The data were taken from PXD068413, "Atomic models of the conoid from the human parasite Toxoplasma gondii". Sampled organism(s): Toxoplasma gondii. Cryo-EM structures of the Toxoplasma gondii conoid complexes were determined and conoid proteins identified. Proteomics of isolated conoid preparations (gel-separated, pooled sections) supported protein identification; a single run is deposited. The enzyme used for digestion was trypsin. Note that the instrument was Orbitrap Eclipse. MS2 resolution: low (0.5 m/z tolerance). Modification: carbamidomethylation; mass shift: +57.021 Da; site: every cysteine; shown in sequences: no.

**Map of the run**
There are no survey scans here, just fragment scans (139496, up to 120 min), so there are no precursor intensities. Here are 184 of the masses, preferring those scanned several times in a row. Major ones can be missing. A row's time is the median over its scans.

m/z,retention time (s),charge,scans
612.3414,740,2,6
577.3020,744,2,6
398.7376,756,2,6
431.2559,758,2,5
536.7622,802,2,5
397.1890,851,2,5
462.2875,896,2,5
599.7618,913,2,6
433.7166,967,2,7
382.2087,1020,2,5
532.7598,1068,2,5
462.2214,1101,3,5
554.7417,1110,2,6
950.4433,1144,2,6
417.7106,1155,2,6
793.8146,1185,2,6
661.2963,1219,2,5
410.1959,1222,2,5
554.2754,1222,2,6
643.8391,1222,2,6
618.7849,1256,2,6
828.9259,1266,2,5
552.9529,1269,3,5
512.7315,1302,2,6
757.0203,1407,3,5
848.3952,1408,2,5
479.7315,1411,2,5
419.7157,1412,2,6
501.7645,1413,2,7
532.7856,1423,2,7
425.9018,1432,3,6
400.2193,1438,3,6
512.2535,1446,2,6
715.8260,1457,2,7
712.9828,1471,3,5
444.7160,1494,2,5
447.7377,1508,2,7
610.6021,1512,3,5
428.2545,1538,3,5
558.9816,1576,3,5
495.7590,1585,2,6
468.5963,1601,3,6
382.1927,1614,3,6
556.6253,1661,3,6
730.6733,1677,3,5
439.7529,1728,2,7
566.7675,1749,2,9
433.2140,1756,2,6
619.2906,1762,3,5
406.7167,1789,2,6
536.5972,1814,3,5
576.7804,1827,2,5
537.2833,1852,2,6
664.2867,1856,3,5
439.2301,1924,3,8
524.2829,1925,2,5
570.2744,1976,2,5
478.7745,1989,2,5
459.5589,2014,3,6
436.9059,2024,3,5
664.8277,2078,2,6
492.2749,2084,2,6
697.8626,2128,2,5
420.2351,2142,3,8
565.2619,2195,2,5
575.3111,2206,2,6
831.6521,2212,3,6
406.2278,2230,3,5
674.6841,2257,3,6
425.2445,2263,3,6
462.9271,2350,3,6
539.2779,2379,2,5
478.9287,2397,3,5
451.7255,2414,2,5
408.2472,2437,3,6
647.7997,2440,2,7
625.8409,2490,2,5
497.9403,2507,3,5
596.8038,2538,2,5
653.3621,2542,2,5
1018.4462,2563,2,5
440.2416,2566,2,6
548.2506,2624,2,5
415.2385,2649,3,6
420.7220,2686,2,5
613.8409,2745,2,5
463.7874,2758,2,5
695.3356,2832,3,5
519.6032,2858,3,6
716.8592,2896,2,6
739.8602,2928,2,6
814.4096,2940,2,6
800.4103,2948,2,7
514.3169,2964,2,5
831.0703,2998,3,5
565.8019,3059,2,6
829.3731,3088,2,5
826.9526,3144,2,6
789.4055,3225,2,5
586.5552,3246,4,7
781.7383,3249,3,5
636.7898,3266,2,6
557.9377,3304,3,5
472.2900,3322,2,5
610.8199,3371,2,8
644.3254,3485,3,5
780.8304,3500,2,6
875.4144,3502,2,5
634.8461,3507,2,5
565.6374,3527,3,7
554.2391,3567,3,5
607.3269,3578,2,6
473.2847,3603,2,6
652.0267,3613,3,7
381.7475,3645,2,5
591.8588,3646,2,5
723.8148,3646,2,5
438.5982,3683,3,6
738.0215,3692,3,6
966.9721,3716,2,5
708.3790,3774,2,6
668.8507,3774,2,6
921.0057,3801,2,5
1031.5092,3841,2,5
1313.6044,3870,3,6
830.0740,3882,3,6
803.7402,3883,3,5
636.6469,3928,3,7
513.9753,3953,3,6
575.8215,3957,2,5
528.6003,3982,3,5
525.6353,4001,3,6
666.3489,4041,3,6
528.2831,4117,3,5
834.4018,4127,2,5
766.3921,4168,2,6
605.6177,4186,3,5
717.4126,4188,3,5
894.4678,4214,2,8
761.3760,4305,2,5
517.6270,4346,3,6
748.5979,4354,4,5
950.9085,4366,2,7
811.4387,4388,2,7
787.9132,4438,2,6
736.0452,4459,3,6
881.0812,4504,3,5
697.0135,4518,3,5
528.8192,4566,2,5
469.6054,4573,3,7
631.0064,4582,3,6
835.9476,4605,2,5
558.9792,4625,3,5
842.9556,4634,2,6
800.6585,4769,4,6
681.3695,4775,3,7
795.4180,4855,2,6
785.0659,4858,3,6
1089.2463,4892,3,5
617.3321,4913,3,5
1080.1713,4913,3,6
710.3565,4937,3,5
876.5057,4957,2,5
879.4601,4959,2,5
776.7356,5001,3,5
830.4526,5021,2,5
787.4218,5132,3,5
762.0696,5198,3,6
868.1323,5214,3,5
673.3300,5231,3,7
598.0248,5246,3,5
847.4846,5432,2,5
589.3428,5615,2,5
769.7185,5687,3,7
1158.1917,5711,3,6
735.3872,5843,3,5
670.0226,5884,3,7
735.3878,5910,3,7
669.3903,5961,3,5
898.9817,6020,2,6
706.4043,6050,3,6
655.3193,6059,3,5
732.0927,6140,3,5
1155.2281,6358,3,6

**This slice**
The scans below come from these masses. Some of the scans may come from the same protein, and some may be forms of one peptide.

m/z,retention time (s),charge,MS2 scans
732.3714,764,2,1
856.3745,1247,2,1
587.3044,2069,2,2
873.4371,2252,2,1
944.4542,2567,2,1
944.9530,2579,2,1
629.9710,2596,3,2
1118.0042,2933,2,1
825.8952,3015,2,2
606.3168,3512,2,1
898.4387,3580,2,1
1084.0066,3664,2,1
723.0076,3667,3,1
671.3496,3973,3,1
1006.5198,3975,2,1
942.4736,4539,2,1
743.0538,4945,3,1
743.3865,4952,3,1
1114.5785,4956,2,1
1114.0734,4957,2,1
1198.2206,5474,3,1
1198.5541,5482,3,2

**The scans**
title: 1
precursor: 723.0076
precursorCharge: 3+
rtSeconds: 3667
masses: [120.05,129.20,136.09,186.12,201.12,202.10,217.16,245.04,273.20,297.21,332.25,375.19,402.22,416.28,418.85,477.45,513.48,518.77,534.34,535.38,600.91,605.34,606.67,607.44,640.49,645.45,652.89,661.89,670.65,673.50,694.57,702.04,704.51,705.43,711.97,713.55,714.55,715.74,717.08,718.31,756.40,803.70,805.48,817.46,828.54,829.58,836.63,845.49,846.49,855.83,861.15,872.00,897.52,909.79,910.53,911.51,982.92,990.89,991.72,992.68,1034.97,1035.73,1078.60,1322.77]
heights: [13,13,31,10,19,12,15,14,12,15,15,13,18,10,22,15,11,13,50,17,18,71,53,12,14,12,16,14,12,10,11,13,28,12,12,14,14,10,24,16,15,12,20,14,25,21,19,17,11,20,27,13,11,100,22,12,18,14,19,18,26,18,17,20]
Proposed sequence: NSAEFPAQPFSGETVAGGSSAR (prob. 0.99)
Protein: PH domain-containing protein (TGRH88_022520, A0A7J6KHN2)
Annotated peaks: y(7) = 605.34, y(6) = 534.34, y(8) = 704.51, y(14) = 1322.77, y(9) = 805.48, b(4) = 402.22, b(8) = 845.49, y(6) iso1 = 535.38, y(12) = 1078.60, y(5) = 477.45, b(16)²⁺ or a(8) = 817.46, y(14)²⁺ = 661.89, immonium F = 120.05, y(8) iso1 = 705.43, b(3) = 273.20, b(8) iso1 = 846.49

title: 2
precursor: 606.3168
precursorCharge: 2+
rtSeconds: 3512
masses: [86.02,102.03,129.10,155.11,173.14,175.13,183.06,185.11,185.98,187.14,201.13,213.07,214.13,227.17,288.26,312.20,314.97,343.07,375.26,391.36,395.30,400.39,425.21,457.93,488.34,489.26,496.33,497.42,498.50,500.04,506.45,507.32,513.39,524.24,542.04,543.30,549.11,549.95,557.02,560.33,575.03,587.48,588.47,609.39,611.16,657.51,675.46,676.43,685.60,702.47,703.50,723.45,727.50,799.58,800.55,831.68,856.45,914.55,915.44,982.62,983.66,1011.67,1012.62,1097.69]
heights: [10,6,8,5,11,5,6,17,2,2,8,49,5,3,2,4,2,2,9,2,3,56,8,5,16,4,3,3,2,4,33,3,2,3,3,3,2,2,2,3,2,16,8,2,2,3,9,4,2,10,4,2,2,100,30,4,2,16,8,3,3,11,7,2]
Proposed sequence: EAPDPDVLSLR (prob. 0.99)
Protein: PH domain-containing protein (TGRH88_022520, A0A7J6KHN2)
Annotated peaks: y(7) = 799.58, y(7)²⁺ = 400.39, y(9)²⁺ = 506.45, y(7) iso1 = 800.55, y(5) = 587.48, y(4) = 488.34, y(8) = 914.55, a(2) = 173.14, y(9) = 1011.67, y(6) = 702.47, immonium L/I = 86.02, y(3) = 375.26, y(8) iso1 = 915.44, y(5) iso1 = 588.47, b(2) = 201.13, y(9) iso1 = 1012.62, b(2)-H2O = 183.06, a(1) = 102.03, y(8)²⁺ = 457.93, y(1) = 175.13, y(6) iso1 = 703.50, y(4) iso1 = 489.26, y(10)²⁺ = 542.04, b(4)-H2O = 395.30, y(2) = 288.26

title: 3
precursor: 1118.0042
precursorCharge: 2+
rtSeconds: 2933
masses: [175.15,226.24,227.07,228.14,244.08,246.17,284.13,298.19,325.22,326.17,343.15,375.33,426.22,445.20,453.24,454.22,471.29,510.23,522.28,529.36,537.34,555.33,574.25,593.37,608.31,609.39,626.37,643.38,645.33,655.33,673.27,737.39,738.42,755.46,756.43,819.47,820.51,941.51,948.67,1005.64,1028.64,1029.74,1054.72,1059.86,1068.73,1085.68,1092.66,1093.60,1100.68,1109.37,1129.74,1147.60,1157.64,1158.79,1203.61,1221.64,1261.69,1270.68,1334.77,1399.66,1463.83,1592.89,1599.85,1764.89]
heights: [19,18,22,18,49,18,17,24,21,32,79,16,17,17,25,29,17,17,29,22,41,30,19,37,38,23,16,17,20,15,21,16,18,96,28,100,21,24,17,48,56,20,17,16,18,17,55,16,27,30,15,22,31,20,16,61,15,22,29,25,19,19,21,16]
Proposed sequence: QDVQTAEEIESGEPEAM(ox)EVK (prob. 0.99)
Protein: PH domain-containing protein (TGRH88_022520, A0A7J6KHN2)
Annotated peaks: y(7) = 819.47, b(7)-NH3 = 755.46, b(3) = 343.15, y(11) = 1221.64, y(10) = 1092.66, b(2) = 244.08, y(9) = 1005.64, y(5) = 593.37, b(3)-NH3 = 326.17, b(5)-NH3 = 555.33, precursor-H2O²⁺ = 1109.37, b(4)-NH3 = 454.22, y(12) = 1334.77, y(4) = 522.28, b(7)-NH3 iso1 = 756.43, b(4)-H2O = 453.24, b(13)-NH3 = 1399.66, b(12)-NH3 = 1270.68, b(2)-NH3 = 227.07, b(3)-H2O = 325.22, y(7) iso1 = 820.51, y(13) = 1463.83, y(14) = 1592.89, b(2)-H2O = 226.24, y(2) = 246.17, b(6) = 643.38, b(4) = 471.29, y(8) = 948.67, b(6)-NH3 = 626.37, y(11)-H2O = 1203.61, y(10) iso1 = 1093.60, y(16) = 1764.89, y(3) = 375.33

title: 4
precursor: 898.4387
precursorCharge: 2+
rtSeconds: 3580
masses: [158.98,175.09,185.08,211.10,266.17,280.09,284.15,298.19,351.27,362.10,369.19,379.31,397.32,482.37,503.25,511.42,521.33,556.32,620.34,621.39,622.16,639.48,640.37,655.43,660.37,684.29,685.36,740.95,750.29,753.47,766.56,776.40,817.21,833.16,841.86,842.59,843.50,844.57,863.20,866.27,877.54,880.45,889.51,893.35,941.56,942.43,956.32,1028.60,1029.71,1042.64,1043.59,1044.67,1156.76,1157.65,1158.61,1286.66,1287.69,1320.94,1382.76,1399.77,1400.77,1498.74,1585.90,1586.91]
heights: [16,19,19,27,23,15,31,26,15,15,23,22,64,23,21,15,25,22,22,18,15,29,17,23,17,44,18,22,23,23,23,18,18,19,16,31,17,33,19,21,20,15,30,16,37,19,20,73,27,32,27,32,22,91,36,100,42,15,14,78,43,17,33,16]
Proposed sequence: LPSVLEESQEYSTSAR (prob. 0.99)
Protein: PH domain-containing protein (TGRH88_022520, A0A7J6KHN2)
Annotated peaks: y(11) = 1286.66, y(10) = 1157.65, y(12) = 1399.77, y(9) = 1028.60, b(4) = 397.32, y(6) = 684.29, y(12) iso1 = 1400.77, y(11) iso1 = 1287.69, y(8) = 941.56, y(10) iso1 = 1158.61, y(14) = 1585.90, precursor-H2O²⁺ = 889.51, b(6) = 639.48, y(9) iso1 = 1029.71, b(2) = 211.10, b(3) = 298.19, y(5) = 521.33, a(5) = 482.37, b(4)-H2O = 379.31, y(8) iso1 = 942.43, y(1) = 175.09, y(15)-H2O²⁺ = 833.16, y(6) iso1 = 685.36, y(13) = 1498.74, y(14) iso1 = 1586.91, y(12)-NH3 = 1382.76

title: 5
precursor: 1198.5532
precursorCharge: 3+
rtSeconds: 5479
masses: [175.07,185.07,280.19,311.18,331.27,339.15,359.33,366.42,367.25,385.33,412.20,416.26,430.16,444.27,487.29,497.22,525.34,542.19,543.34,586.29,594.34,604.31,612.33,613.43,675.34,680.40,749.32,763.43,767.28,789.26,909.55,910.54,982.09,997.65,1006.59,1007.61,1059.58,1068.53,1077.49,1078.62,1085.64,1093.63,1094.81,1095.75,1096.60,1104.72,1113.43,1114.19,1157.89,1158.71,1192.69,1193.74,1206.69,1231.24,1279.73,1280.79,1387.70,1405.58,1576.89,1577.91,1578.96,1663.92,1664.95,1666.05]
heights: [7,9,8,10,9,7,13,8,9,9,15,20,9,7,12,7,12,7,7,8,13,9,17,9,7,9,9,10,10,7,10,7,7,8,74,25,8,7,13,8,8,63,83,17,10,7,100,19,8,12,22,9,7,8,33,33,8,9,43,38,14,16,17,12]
Proposed sequence: DSDAGSAYM(ox)YQSLPAGGELSPSLSVSPFSSTAGPSR at M+1 (prob. 0.90)
Protein: PH domain-containing protein (TGRH88_022520, A0A7J6KHN2)
Annotated peaks: y(23)²⁺ = 1094.81, y(10) = 1006.59, y(11) = 1093.63, y(16) = 1576.89, y(16) iso1 = 1577.91, y(13) = 1279.73, y(10) iso1 = 1007.61, y(12) = 1192.69, y(4) = 416.26, y(17) iso1 = 1664.95, y(17) = 1663.92, y(3) = 359.33, b(10) = 1077.49, y(5) = 487.29, b(8) = 767.28, y(9) = 909.55, y(12) iso1 = 1193.74, b(13) = 1405.58, b(8)-H2O = 749.32, b(7) = 604.31, b(2)-H2O = 185.07, b(13)-H2O = 1387.70, y(23)-H2O²⁺ = 1085.64, b(7)-H2O = 586.29, b(23)²⁺ = 1157.89, b(10) iso1 = 1078.62, y(16)²⁺ = 789.26, y(9) iso1 = 910.54, y(7) = 675.34, y(20)²⁺ = 982.09

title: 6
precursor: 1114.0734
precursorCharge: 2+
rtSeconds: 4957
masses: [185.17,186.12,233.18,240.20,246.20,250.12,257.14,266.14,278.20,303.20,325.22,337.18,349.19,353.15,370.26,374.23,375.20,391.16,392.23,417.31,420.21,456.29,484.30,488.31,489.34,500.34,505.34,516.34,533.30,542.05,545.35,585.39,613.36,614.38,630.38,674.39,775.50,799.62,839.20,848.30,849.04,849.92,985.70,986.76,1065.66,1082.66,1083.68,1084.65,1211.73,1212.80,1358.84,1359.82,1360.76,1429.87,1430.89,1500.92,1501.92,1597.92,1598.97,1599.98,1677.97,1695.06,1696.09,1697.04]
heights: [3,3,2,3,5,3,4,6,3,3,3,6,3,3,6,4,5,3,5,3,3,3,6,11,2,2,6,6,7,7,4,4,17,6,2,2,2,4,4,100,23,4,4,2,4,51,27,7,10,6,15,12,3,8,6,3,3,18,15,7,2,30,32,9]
Proposed sequence: LAANYPPAAFEPPLTEAVEAR (prob. 0.99)
Protein: PH domain-containing protein (TGRH88_022520, A0A7J6KHN2)
Annotated peaks: y(16)²⁺ = 848.30, y(10) = 1082.66, y(16) iso1 = 1696.09, y(16) = 1695.06, y(10) iso1 = 1083.68, y(15) = 1597.92, b(6)-NH3 = 613.36, y(15) iso1 = 1598.97, y(12) = 1358.84, y(12) iso1 = 1359.82, y(11) = 1211.73, y(13) = 1429.87, y(10)²⁺ = 542.05, b(5) = 533.30, y(13) iso1 = 1430.89, a(5) = 505.34, y(11) iso1 = 1212.80, b(4) = 370.26, b(5)-NH3 = 516.34, b(6)-NH3 iso1 = 614.38, y(2) = 246.20, y(3) = 375.20, y(5) = 545.35, y(10)-NH3 = 1065.66, y(9) = 985.70, y(15)²⁺ = 799.62, b(2) = 185.17, y(4)-H2O = 456.29, y(14) = 1500.92, b(4)-NH3 = 353.15, y(14) iso1 = 1501.92, b(6) = 630.38, y(6) = 674.39, y(16)-NH3 = 1677.97, y(7) = 775.50

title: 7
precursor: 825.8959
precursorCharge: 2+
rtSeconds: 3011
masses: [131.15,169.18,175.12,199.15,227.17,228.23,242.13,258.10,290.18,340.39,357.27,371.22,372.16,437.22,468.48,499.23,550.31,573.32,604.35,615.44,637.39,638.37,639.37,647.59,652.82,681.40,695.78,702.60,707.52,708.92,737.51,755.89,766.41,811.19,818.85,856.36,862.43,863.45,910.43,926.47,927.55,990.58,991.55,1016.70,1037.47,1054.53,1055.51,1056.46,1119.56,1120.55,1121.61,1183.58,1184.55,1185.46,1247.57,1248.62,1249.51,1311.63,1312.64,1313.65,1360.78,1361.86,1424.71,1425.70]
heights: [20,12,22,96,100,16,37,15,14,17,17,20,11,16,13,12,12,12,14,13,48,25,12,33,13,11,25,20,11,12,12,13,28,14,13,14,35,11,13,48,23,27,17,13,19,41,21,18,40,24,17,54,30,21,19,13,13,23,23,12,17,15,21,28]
Proposed sequence: LILQEQCESLM(ox)DR (prob. 0.99)
Protein: PH domain-containing protein (TGRH88_022520, A0A7J6KHN2)
Annotated peaks: b(2) = 227.17, a(2) = 199.15, y(9) = 1183.58, y(7) = 926.47, y(5) = 637.39, y(8) = 1054.53, y(10)-H2O²⁺ = 647.59, y(9) iso1 = 1184.55, y(6) = 766.41, y(5) iso1 = 638.37, y(10) = 1311.63, y(7) iso1 = 927.55, y(10) iso1 = 1312.64, y(1) = 175.12, y(11) = 1424.71, y(8) iso1 = 1055.51, y(8)-NH3 = 1037.47, b(3) = 340.39, y(3) = 437.22, y(2) = 290.18, b(4) = 468.48, y(4) = 550.31, b(6)-H2O = 707.52

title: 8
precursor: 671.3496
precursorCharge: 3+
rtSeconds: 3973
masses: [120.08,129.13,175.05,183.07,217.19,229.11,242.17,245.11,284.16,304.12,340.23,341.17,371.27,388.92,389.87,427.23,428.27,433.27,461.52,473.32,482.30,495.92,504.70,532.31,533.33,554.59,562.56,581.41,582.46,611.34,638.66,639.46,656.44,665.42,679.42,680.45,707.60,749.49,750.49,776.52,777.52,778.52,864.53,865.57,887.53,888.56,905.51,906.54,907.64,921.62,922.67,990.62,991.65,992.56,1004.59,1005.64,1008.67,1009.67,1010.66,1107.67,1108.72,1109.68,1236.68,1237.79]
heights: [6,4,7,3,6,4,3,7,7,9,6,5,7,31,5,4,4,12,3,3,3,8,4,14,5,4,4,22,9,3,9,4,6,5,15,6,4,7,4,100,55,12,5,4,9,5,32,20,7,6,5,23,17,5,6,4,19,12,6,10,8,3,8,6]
Proposed sequence: KLEPLPADGSVEPFVEER (prob. 0.99)
Protein: PH domain-containing protein (TGRH88_022520, A0A7J6KHN2)
Annotated peaks: y(6) = 776.52, y(6) iso1 = 777.52, y(7) = 905.51, y(6)²⁺ = 388.92, b(10)-H2O = 990.62, b(5) = 581.41, y(7) iso1 = 906.54, b(10) = 1008.67, b(10)-H2O iso1 = 991.65, y(5) = 679.42, y(4) = 532.31, y(3) = 433.27, b(10) iso1 = 1009.67, b(11) = 1107.67, y(7)-H2O = 887.53, y(2) = 304.12, b(5) iso1 = 582.46, b(10)-H2O²⁺ = 495.92, b(11) iso1 = 1108.72, b(12) = 1236.68, b(7) = 749.49, b(3) = 371.27, y(1) = 175.05, immonium F = 120.08, y(5) iso1 = 680.45, y(8) = 1004.59, b(12) iso1 = 1237.79, b(9) = 921.62, y(3)²⁺ = 217.19, y(4) iso1 = 533.33, b(8) = 864.53, y(8) iso1 = 1005.64, b(11)²⁺ = 554.59, b(7) iso1 = 750.49, b(9)²⁺ = 461.52, b(2) = 242.17

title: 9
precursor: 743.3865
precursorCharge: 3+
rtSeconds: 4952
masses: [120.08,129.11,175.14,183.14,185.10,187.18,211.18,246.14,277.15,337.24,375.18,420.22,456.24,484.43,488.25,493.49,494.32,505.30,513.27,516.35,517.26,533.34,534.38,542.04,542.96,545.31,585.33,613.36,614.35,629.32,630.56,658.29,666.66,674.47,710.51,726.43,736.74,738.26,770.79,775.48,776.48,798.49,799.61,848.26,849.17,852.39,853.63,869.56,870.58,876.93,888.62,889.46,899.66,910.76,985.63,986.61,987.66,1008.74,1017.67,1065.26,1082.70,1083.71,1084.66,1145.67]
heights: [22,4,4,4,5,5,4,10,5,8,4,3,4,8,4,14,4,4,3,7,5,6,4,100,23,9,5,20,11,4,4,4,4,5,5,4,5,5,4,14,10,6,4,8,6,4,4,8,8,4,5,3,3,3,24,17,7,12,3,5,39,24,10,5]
Proposed sequence: LAANYPPAAFEPPLTEAVEAR at M+1 (prob. 0.99)
Protein: PH domain-containing protein (TGRH88_022520, A0A7J6KHN2)
Annotated peaks: y(10)²⁺ = 542.04, y(10) = 1082.70, y(10) iso1 = 1083.71, y(9) = 985.63, immonium F = 120.08, y(9)²⁺ = 493.49, y(7) = 775.48, y(2) = 246.14, y(5) = 545.31, y(16)²⁺ = 848.26, b(9) = 869.56, b(5)-NH3 = 516.35, b(5) = 533.34, b(8) = 798.49, y(6) = 674.47, b(7)-NH3 = 710.51, y(8) = 888.62, b(11) = 1145.67, y(1) = 175.14, y(3) = 375.18, y(8) iso1 = 889.46

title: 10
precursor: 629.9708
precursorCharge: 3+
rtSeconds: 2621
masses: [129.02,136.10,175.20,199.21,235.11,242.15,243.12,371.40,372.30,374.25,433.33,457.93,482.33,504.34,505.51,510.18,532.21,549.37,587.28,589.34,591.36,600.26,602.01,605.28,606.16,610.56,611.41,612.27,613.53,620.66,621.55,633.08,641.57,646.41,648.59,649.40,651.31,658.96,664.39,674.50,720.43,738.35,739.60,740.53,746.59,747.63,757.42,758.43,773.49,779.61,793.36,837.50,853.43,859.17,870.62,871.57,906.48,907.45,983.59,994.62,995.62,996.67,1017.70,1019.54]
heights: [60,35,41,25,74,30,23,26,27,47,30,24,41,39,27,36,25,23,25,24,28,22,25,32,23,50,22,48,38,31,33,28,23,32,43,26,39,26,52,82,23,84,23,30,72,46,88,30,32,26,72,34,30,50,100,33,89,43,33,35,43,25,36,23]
Proposed sequence: QAPNAPSVSQAVSM(ox)ASGNR (prob. 0.99)
Protein: PH domain-containing protein (TGRH88_022520, A0A7J6KHN2)
Annotated peaks: y(7) = 738.35, b(13)-H2O²⁺ = 610.56, y(12)²⁺ = 612.27, y(1) = 175.20, b(5) = 482.33, y(5) = 504.34, y(6) = 651.31, y(8) = 837.50, y(4) = 433.33, y(15)²⁺ = 739.60, y(10)-NH3 = 1019.54, y(7)-H2O = 720.43

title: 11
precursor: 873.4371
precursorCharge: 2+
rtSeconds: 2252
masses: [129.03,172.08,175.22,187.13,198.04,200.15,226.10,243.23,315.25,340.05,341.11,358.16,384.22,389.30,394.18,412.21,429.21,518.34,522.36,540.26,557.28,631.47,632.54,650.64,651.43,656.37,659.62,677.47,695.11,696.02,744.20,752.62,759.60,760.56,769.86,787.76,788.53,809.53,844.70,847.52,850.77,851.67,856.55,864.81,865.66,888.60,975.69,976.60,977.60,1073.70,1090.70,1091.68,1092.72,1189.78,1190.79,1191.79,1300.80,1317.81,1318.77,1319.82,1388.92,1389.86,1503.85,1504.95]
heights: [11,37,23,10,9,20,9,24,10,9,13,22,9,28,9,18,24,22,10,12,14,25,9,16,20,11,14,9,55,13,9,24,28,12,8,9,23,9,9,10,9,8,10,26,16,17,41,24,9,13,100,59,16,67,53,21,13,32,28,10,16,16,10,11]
Proposed sequence: GNADAQVDSEKLETLR (prob. 0.99)
Protein: PH domain-containing protein (TGRH88_022520, A0A7J6KHN2)
Annotated peaks: y(9) = 1090.70, y(10) = 1189.78, y(9) iso1 = 1091.68, y(12)²⁺ = 695.11, y(10) iso1 = 1190.79, y(8) = 975.69, b(2) = 172.08, y(11) = 1317.81, y(6) = 759.60, y(11) iso1 = 1318.77, y(3) = 389.30, precursor-H2O²⁺ = 864.81, y(5) = 631.47, b(5) = 429.21, y(13)²⁺ = 752.62, b(3) = 243.23, y(8) iso1 = 976.60, y(1) = 175.22, b(4) = 358.16, y(4) = 518.34, b(5)-NH3 = 412.21, y(7) = 888.60, y(12) = 1388.92, y(12) iso1 = 1389.86, b(6) = 557.28, y(11)²⁺ = 659.62, y(11)-NH3 = 1300.80, b(4)-NH3 = 341.11, y(6) iso1 = 760.56, b(6)-NH3 = 540.26, b(7) = 656.37, y(13) iso1 = 1504.95, y(13) = 1503.85, y(5) iso1 = 632.54, b(3)-NH3 = 226.10

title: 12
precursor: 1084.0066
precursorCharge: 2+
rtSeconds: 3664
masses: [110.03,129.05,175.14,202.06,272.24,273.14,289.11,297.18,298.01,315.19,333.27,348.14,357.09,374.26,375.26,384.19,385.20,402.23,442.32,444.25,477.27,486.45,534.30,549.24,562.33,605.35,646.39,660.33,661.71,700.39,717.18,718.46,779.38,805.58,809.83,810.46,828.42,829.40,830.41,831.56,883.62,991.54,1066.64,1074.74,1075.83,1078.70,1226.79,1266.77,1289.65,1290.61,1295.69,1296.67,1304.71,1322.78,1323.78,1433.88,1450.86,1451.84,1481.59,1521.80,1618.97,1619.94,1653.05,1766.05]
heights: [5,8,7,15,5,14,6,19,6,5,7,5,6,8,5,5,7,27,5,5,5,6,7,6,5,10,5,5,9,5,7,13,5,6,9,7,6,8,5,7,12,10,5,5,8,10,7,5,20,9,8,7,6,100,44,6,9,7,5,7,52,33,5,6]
The same neutral mass as scan 1, at another charge and at about the same time. Shared peaks include scan 1's b(4), y(5), y(6), y(7), y(9), y(12), y(14) and y(14)²⁺.
Proposed sequence: NSAEFPAQPFSGETVAGGSSAR (prob. 0.99)
Protein: PH domain-containing protein (TGRH88_022520, A0A7J6KHN2)
Annotated peaks: y(14) = 1322.78, y(17) = 1618.97, y(14) iso1 = 1323.78, y(17) iso1 = 1619.94, b(4) = 402.23, b(2) = 202.06, b(3) = 273.14, y(18)²⁺ = 883.62, y(11) = 991.54, y(12) = 1078.70, y(7) = 605.35, y(17)²⁺ = 809.83, y(15) = 1450.86, y(14)²⁺ = 661.71, a(4) = 374.26, b(4)-NH3 = 385.20, y(16) = 1521.80, y(15) iso1 = 1451.84, y(6) = 534.30, y(3) = 333.27, y(1) = 175.14, y(9) = 805.58, b(5) = 549.24, y(14)-H2O = 1304.71, b(8)-NH3 = 828.42, y(18) = 1766.05, b(7)-NH3 = 700.39, b(6) = 646.39, y(5) = 477.27, b(4)-H2O = 384.19, y(3)-H2O = 315.19

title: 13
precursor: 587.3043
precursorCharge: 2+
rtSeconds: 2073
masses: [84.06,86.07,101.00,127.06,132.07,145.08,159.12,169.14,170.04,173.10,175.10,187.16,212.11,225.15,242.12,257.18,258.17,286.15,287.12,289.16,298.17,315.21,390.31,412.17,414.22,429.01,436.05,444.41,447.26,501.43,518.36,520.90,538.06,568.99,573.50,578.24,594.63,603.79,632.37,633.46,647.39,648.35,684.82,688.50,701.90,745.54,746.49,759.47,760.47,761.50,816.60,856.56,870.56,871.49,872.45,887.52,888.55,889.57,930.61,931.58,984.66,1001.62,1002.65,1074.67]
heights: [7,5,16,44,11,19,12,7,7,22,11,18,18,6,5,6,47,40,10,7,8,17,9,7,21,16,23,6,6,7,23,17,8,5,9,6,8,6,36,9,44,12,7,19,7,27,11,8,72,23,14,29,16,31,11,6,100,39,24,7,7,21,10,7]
Proposed sequence: VWQLEQTNR (prob. 0.99)
Protein: PH domain-containing protein (TGRH88_022520, A0A7J6KHN2)
Annotated peaks: y(7) = 888.55, y(6) = 760.47, a(2) = 258.17, y(5) = 647.39, b(2) = 286.15, y(7) iso1 = 889.57, y(7)-NH3 = 871.49, y(4) = 518.36, y(6) iso1 = 761.50, b(3) = 414.22, y(5)-H2O²⁺ = 315.21, y(7)-H2O = 870.56, immonium W = 159.12, y(5) iso1 = 648.35, y(7)-NH3 iso1 = 872.45, y(1) = 175.10, y(3) = 390.31, y(8)²⁺ = 538.06, y(8) = 1074.67, y(2) = 289.16, y(4)-NH3 = 501.43, immonium L/I = 86.07

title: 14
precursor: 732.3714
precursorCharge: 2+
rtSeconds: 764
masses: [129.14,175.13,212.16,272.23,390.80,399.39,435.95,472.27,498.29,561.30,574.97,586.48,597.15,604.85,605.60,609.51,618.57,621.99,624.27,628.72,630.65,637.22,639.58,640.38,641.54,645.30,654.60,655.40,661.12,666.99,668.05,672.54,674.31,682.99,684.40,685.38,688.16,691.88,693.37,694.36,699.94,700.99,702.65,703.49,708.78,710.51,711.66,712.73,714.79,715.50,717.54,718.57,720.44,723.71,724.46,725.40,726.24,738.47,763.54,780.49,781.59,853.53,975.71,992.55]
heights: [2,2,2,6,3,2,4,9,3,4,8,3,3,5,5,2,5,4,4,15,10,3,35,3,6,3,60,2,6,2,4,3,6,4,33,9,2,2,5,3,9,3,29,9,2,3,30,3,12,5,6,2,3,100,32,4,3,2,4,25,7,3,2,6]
Proposed sequence: GEERPDSPAPRPR (prob. 0.99)
Protein: PH domain-containing protein (TGRH88_022520, A0A7J6KHN2)
Annotated peaks: precursor-H2O²⁺ = 723.71, y(11)²⁺ = 639.58, b(6) = 684.40, y(7) = 780.49, y(11)-H2O²⁺ = 630.65, b(4) = 472.27, b(6) iso1 = 685.38, y(10)²⁺ = 574.97, y(7) iso1 = 781.59, y(9) = 992.55, y(2) = 272.23, y(6) = 693.37, y(7)-NH3 = 763.54, y(7)²⁺ = 390.80, y(6) iso1 = 694.36, y(1) = 175.13

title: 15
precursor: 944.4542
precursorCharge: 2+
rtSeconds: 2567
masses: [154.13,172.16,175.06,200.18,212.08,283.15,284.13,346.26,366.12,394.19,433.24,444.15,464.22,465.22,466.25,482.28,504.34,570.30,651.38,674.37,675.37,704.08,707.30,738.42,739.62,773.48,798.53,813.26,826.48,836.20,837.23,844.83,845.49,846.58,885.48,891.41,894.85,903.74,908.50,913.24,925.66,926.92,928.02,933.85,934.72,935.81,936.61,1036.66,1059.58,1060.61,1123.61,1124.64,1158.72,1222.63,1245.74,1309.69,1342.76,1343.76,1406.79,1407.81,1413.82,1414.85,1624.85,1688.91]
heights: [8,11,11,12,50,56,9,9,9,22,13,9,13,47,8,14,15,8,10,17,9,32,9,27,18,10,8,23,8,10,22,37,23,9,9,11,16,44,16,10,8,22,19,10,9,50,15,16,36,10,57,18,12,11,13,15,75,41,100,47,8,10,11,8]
The same neutral mass as scan 10, in a different charge state. Recurring here: scan 10's b(5), y(1), y(4), y(5), y(6) and y(7).
Proposed sequence: QAPNAPSVSQAVSM(ox)ASGNR (prob. 0.99)
Protein: PH domain-containing protein (TGRH88_022520, A0A7J6KHN2)
Annotated peaks: y(14) = 1406.79, y(11) = 1123.61, precursor-H2O²⁺ = 935.81, b(5)-NH3 = 465.22, y(14) iso1 = 1407.81, y(17)²⁺ = 844.83, y(14)²⁺ = 704.08, y(7) = 738.42, b(4)-NH3 = 394.19, y(11) iso1 = 1124.64, y(9) = 908.50, y(10) = 1036.66, y(5) = 504.34, y(13) = 1309.69, b(5) = 482.28, b(5)-H2O = 464.22, y(4) = 433.24, b(2) = 200.18, y(1) = 175.06, y(9)-NH3 = 891.41, a(2) = 172.16, y(12) = 1222.63, y(6) = 651.38, y(3) = 346.26, b(5)-NH3 iso1 = 466.25, y(17) = 1688.91

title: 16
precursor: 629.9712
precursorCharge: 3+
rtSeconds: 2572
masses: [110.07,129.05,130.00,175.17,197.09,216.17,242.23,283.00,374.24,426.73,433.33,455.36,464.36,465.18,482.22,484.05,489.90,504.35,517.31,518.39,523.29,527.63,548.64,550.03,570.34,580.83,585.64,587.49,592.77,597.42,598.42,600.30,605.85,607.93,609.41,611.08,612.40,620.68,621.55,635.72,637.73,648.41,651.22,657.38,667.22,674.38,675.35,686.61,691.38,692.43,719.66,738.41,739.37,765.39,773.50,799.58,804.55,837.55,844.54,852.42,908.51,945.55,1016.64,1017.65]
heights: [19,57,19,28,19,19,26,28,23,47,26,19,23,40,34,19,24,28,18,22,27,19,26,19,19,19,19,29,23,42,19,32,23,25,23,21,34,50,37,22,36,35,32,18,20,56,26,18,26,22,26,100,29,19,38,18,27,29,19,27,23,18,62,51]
The same precursor as scan 10. Shared peaks include scan 10's b(5), y(1), y(4), y(5), y(6), y(7) and y(8).
Proposed sequence: QAPNAPSVSQAVSM(ox)ASGNR (prob. 0.99)
Protein: PH domain-containing protein (TGRH88_022520, A0A7J6KHN2)
Annotated peaks: y(7) = 738.41, b(9)²⁺ = 426.73, b(7)-H2O = 648.41, b(5) = 482.22, y(6) = 651.22, y(8) = 837.55, y(1) = 175.17, y(5) = 504.35, b(9) = 852.42, y(4) = 433.33, b(5)-H2O = 464.36, y(9) = 908.51, b(8) = 765.39, b(11)-H2O²⁺ = 517.31

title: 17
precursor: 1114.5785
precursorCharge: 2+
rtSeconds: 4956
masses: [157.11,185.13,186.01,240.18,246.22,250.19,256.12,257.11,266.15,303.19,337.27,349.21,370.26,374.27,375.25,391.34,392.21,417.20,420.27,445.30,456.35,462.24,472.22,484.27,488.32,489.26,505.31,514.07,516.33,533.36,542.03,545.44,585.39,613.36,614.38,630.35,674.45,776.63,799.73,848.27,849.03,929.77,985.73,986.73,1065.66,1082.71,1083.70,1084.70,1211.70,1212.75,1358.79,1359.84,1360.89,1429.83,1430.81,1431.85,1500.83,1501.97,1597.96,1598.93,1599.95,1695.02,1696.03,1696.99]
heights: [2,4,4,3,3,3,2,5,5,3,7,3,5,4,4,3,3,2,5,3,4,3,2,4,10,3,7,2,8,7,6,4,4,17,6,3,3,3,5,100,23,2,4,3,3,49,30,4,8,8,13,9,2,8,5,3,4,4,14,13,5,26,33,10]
Proposed sequence: LAANYPPAAFEPPLTEAVEAR at M+1 (prob. 0.99)
Protein: PH domain-containing protein (TGRH88_022520, A0A7J6KHN2)
Annotated peaks: y(16)²⁺ = 848.27, y(10) = 1082.71, y(16) iso1 = 1696.03, y(10) iso1 = 1083.70, y(16) = 1695.02, b(6)-NH3 = 613.36, y(15) = 1597.96, y(15) iso1 = 1598.93, y(12) = 1358.79, y(12) iso1 = 1359.84, y(11) = 1211.70, y(13) = 1429.83, b(5)-NH3 = 516.33, y(11) iso1 = 1212.75, b(5) = 533.36, a(5) = 505.31, b(6)-NH3 iso1 = 614.38, y(10)²⁺ = 542.03, y(13) iso1 = 1430.81, y(15)²⁺ = 799.73, b(4) = 370.26, y(14) iso1 = 1501.97, y(4)-H2O = 456.35, y(14) = 1500.83, y(3) = 375.25, y(9) = 985.73, y(5) = 545.44, b(2) = 185.13, y(2) = 246.22, b(6) = 630.35, y(6) = 674.45, y(10)-NH3 = 1065.66, b(3) = 256.12, y(17)²⁺ = 929.77

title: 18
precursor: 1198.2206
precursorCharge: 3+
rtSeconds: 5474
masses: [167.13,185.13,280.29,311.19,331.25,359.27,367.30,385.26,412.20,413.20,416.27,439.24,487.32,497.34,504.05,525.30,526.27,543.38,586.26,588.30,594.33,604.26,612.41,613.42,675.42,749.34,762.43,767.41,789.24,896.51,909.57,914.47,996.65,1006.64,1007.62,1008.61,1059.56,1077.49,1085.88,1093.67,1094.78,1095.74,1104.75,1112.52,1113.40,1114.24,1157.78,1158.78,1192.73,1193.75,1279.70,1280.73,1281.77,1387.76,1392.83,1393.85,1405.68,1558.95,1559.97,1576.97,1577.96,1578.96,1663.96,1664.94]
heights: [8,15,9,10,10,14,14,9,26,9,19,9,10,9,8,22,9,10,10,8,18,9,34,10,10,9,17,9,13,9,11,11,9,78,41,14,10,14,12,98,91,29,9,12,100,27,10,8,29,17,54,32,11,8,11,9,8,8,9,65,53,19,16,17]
Proposed sequence: DSDAGSAYM(ox)YQSLPAGGELSPSLSVSPFSSTAGPSR (prob. 0.99)
Protein: PH domain-containing protein (TGRH88_022520, A0A7J6KHN2)
Annotated peaks: y(11) = 1093.67, y(10) = 1006.64, y(16) = 1576.97, y(13) = 1279.70, y(16) iso1 = 1577.96, y(10) iso1 = 1007.62, y(13) iso1 = 1280.73, y(12) = 1192.73, y(4) = 416.27, y(17) iso1 = 1664.94, y(12) iso1 = 1193.75, y(8) = 762.43, y(17) = 1663.96, b(2)-H2O = 185.13, y(3) = 359.27, b(10) = 1077.49, y(16)²⁺ = 789.24, y(23)-H2O²⁺ = 1085.88, b(9) = 914.47, y(14) = 1392.83, y(9) = 909.57, b(10)-H2O = 1059.56, y(5) = 487.32, b(7)-H2O = 586.26, y(7) = 675.42, b(23)²⁺ = 1157.78, b(9)-H2O = 896.51, b(8) = 767.41, b(7) = 604.26, b(8)-H2O = 749.34, y(14) iso1 = 1393.85, y(16)-H2O iso1 = 1559.97, y(16)-H2O = 1558.95, y(6) = 588.30, b(13)-H2O = 1387.76, y(10)²⁺ = 504.05, b(13) = 1405.68

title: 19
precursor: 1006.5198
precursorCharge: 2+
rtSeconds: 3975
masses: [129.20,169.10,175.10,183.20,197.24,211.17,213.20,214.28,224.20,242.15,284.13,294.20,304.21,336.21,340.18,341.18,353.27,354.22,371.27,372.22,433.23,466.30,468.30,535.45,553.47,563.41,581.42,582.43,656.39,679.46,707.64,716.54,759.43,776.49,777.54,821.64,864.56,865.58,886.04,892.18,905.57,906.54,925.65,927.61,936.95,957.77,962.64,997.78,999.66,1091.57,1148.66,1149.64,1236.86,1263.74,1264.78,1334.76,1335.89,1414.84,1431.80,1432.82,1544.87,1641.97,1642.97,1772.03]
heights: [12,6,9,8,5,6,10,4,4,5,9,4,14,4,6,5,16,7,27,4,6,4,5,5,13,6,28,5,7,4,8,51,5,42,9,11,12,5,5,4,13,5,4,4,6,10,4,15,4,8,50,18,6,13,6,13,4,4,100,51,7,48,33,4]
The same neutral mass as scan 8, at another charge and at about the same time. The peaks in common include that scan's b(8), b(12), y(1), y(2), y(3), y(5), y(6) and y(7).
Proposed sequence: KLEPLPADGSVEPFVEER (prob. 0.99)
Protein: PH domain-containing protein (TGRH88_022520, A0A7J6KHN2)
Annotated peaks: y(13) = 1431.80, y(13) iso1 = 1432.82, y(13)²⁺ = 716.54, y(10) = 1148.66, y(15) = 1641.97, y(6) = 776.49, y(15) iso1 = 1642.97, b(5) = 581.42, b(3) = 371.27, y(10) iso1 = 1149.64, b(3)-H2O = 353.27, precursor-H2O²⁺ = 997.78, y(2) = 304.21, y(11) = 1263.74, a(5) = 553.47, y(7) = 905.57, y(12) = 1334.76, b(8) = 864.56, y(15)²⁺ = 821.64, y(6) iso1 = 777.54, y(1) = 175.10, y(13)-H2O²⁺ = 707.64, y(9) = 1091.57, y(14) = 1544.87, b(12) = 1236.86, y(11) iso1 = 1264.78, y(3) = 433.23, b(5)-H2O = 563.41, b(5) iso1 = 582.43, y(7) iso1 = 906.54, y(16)²⁺ = 886.04, b(2) = 242.15, y(6)-NH3 = 759.43, b(4) = 468.30, b(8) iso1 = 865.58, b(3) iso1 = 372.22, y(12) iso1 = 1335.89, b(2)-H2O = 224.20, y(5) = 679.46, y(13)-NH3 = 1414.84

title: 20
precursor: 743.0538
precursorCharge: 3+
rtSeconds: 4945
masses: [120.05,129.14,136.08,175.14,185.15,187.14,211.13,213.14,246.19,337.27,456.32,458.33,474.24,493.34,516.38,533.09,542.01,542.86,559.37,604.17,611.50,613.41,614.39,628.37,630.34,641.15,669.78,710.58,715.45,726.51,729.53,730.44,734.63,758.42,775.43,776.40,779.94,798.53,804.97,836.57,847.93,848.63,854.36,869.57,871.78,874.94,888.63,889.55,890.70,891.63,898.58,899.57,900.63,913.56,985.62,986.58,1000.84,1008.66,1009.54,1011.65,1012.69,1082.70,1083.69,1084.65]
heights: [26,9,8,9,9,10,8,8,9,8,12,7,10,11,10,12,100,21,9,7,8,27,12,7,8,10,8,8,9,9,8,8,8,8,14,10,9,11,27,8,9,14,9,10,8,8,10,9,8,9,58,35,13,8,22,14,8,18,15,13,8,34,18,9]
Same neutral mass as scan 6, at another charge and at about the same time. Recurring here: scan 6's b(2), b(6), y(2), y(7), y(9), y(10), y(10)²⁺ and y(16)²⁺.
Proposed sequence: LAANYPPAAFEPPLTEAVEAR (prob. 0.99)
Protein: PH domain-containing protein (TGRH88_022520, A0A7J6KHN2)
Annotated peaks: y(10)²⁺ = 542.01, y(10) = 1082.70, immonium F = 120.05, y(9) = 985.62, y(10) iso1 = 1083.69, y(7) = 775.43, y(4)-H2O = 456.32, y(9)²⁺ = 493.34, b(8) = 798.53, b(9) = 869.57, y(8) = 888.63, y(4) = 474.24, b(5)-NH3 = 516.38, y(1) = 175.14, b(2) = 185.15, y(2) = 246.19, y(13)²⁺ = 715.45, y(16)²⁺ = 847.93, b(6) = 630.34, b(7)-NH3 = 710.58, immonium Y = 136.08, y(7)-NH3 = 758.42

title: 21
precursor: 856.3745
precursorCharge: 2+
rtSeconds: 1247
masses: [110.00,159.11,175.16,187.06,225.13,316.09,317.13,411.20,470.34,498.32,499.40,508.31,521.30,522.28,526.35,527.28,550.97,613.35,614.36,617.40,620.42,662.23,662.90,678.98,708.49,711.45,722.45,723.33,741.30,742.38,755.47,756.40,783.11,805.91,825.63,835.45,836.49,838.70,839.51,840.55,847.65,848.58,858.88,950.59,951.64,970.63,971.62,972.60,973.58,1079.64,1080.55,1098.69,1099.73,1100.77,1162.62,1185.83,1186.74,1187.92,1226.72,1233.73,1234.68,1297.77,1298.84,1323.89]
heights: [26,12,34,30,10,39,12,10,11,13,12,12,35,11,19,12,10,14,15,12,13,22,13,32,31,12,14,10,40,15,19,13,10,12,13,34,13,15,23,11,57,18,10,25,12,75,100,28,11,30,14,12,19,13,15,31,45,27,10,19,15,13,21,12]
Proposed sequence: GEEVAM(ox)EDSQVSTSAR (prob. 0.99)
Protein: PH domain-containing protein (TGRH88_022520, A0A7J6KHN2)
Annotated peaks: precursor-H2O²⁺ = 847.65, b(3) = 316.09, y(5) = 521.30, y(1) = 175.16, y(8) = 835.45, b(2) = 187.06, y(10) = 1079.64, y(9) = 950.59, y(10) iso1 = 1080.55, y(8) iso1 = 836.49, y(6) = 620.42, y(9) iso1 = 951.64, a(2) = 159.11, y(5) iso1 = 522.28

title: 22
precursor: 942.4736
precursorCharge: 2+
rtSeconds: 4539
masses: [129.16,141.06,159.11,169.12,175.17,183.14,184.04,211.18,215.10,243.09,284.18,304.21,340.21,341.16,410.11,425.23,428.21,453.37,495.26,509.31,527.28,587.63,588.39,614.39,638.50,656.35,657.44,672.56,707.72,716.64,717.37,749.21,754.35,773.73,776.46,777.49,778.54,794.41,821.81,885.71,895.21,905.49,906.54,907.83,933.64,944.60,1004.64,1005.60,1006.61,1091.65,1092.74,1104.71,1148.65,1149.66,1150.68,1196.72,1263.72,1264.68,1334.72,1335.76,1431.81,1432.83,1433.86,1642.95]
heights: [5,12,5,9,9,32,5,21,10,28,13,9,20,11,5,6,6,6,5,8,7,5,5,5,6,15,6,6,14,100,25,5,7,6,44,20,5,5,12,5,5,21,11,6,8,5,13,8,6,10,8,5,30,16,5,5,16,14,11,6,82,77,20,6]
Compared with scan 19, this peptide measures about 128.09 Da lighter. The peaks in common include that scan's y(7), y(9), y(10), y(11), y(12), y(13), y(13)²⁺ and y(15)²⁺. Moved by the same mass: scan 19's b(3) to 243.09 (b(2) here), b(4) to 340.21 (b(3) here), b(5) to 453.37 (b(4) here).
Proposed sequence: LEPLPADGSVEPFVEER (prob. 0.99)
Protein: PH domain-containing protein (TGRH88_022520, A0A7J6KHN2)
Annotated peaks: y(13)²⁺ = 716.64, y(13) = 1431.81, y(13) iso1 = 1432.83, y(6) = 776.46, y(10) = 1148.65, b(2) = 243.09, y(7) = 905.49, b(3) = 340.21, y(6) iso1 = 777.49, y(10) iso1 = 1149.66, y(11) = 1263.72, y(11) iso1 = 1264.68, y(8) = 1004.64, y(15)²⁺ = 821.81, y(7) iso1 = 906.54, y(12) = 1334.72, a(2) = 215.10, y(9) = 1091.65, y(2) = 304.21, y(1) = 175.17, precursor-H2O²⁺ = 933.64, y(8) iso1 = 1005.60, y(9) iso1 = 1092.74, b(4) = 453.37, a(4) = 425.23

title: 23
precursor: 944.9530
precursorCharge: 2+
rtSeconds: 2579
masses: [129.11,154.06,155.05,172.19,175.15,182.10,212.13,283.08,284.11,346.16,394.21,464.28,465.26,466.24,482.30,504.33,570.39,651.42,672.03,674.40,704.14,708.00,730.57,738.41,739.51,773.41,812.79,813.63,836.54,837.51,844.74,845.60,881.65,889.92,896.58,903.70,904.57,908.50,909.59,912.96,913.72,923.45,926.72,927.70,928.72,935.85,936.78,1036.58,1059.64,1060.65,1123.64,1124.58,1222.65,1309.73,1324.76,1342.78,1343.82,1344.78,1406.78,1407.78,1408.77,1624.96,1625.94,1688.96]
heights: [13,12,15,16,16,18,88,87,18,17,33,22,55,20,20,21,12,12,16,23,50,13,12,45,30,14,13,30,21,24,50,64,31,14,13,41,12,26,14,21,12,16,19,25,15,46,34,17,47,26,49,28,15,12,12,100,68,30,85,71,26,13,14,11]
Proposed sequence: QAPNAPSVSQAVSM(ox)ASGNR at M+1 (prob. 0.99)
Protein: PH domain-containing protein (TGRH88_022520, A0A7J6KHN2)
Annotated peaks: y(14) = 1406.78, y(14) iso1 = 1407.78, b(5)-NH3 = 465.26, y(14)²⁺ = 704.14, y(11) = 1123.64, precursor-H2O²⁺ = 935.85, y(7) = 738.41, b(4)-NH3 = 394.21, y(11) iso1 = 1124.58, y(9) = 908.50, y(8) = 837.51, b(5)-H2O = 464.28, y(5) = 504.33, b(5) = 482.30, b(5)-NH3 iso1 = 466.24, b(2)-H2O = 182.10, y(10) = 1036.58, y(3) = 346.16, a(2) = 172.19, y(1) = 175.15, y(12) = 1222.65, y(9) iso1 = 909.59, y(13) = 1309.73, y(15)-H2O²⁺ = 730.57, y(6) = 651.42, y(17) = 1688.96

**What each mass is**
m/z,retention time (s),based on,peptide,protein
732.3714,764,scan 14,GEERPDSPAPRPR,PH domain-containing protein (A0A7J6KHN2)
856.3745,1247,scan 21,GEEVAM(ox)EDSQVSTSAR,PH domain-containing protein (A0A7J6KHN2)
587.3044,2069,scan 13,VWQLEQTNR,PH domain-containing protein (A0A7J6KHN2)
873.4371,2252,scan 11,GNADAQVDSEKLETLR,PH domain-containing protein (A0A7J6KHN2)
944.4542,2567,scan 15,QAPNAPSVSQAVSM(ox)ASGNR,PH domain-containing protein (A0A7J6KHN2)
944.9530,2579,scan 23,QAPNAPSVSQAVSM(ox)ASGNR at M+1,PH domain-containing protein (A0A7J6KHN2)
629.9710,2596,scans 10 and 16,QAPNAPSVSQAVSM(ox)ASGNR,PH domain-containing protein (A0A7J6KHN2)
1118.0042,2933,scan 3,QDVQTAEEIESGEPEAM(ox)EVK,PH domain-containing protein (A0A7J6KHN2)
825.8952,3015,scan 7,LILQEQCESLM(ox)DR,PH domain-containing protein (A0A7J6KHN2)
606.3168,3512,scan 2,EAPDPDVLSLR,PH domain-containing protein (A0A7J6KHN2)
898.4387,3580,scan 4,LPSVLEESQEYSTSAR,PH domain-containing protein (A0A7J6KHN2)
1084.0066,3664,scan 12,NSAEFPAQPFSGETVAGGSSAR,PH domain-containing protein (A0A7J6KHN2)
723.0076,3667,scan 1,NSAEFPAQPFSGETVAGGSSAR,PH domain-containing protein (A0A7J6KHN2)
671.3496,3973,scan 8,KLEPLPADGSVEPFVEER,PH domain-containing protein (A0A7J6KHN2)
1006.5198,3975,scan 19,KLEPLPADGSVEPFVEER,PH domain-containing protein (A0A7J6KHN2)
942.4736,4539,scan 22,LEPLPADGSVEPFVEER,PH domain-containing protein (A0A7J6KHN2)
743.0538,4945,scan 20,LAANYPPAAFEPPLTEAVEAR,PH domain-containing protein (A0A7J6KHN2)
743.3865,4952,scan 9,LAANYPPAAFEPPLTEAVEAR at M+1,PH domain-containing protein (A0A7J6KHN2)
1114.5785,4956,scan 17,LAANYPPAAFEPPLTEAVEAR at M+1,PH domain-containing protein (A0A7J6KHN2)
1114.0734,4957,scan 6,LAANYPPAAFEPPLTEAVEAR,PH domain-containing protein (A0A7J6KHN2)
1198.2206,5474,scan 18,DSDAGSAYM(ox)YQSLPAGGELSPSLSVSPFSSTAGPSR,PH domain-containing protein (A0A7J6KHN2)
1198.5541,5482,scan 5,DSDAGSAYM(ox)YQSLPAGGELSPSLSVSPFSSTAGPSR at M+1,PH domain-containing protein (A0A7J6KHN2)

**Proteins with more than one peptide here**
- Scans 1, 2, 3, 4, 5, 6, 7, 8, 9, 10, 11, 12, 13, 14, 15, 16, 17, 18, 19, 20, 21, 22 and 23: 14 peptides of PH domain-containing protein (TGRH88_022520, A0A7J6KHN2). These scans cover residues 38-72, 110-131, 134-149, 256-266, 334-369, 382-401, 429-444, 449-461, 473-490, 566-586, 605-613 and 670-682 of its 1285 residues.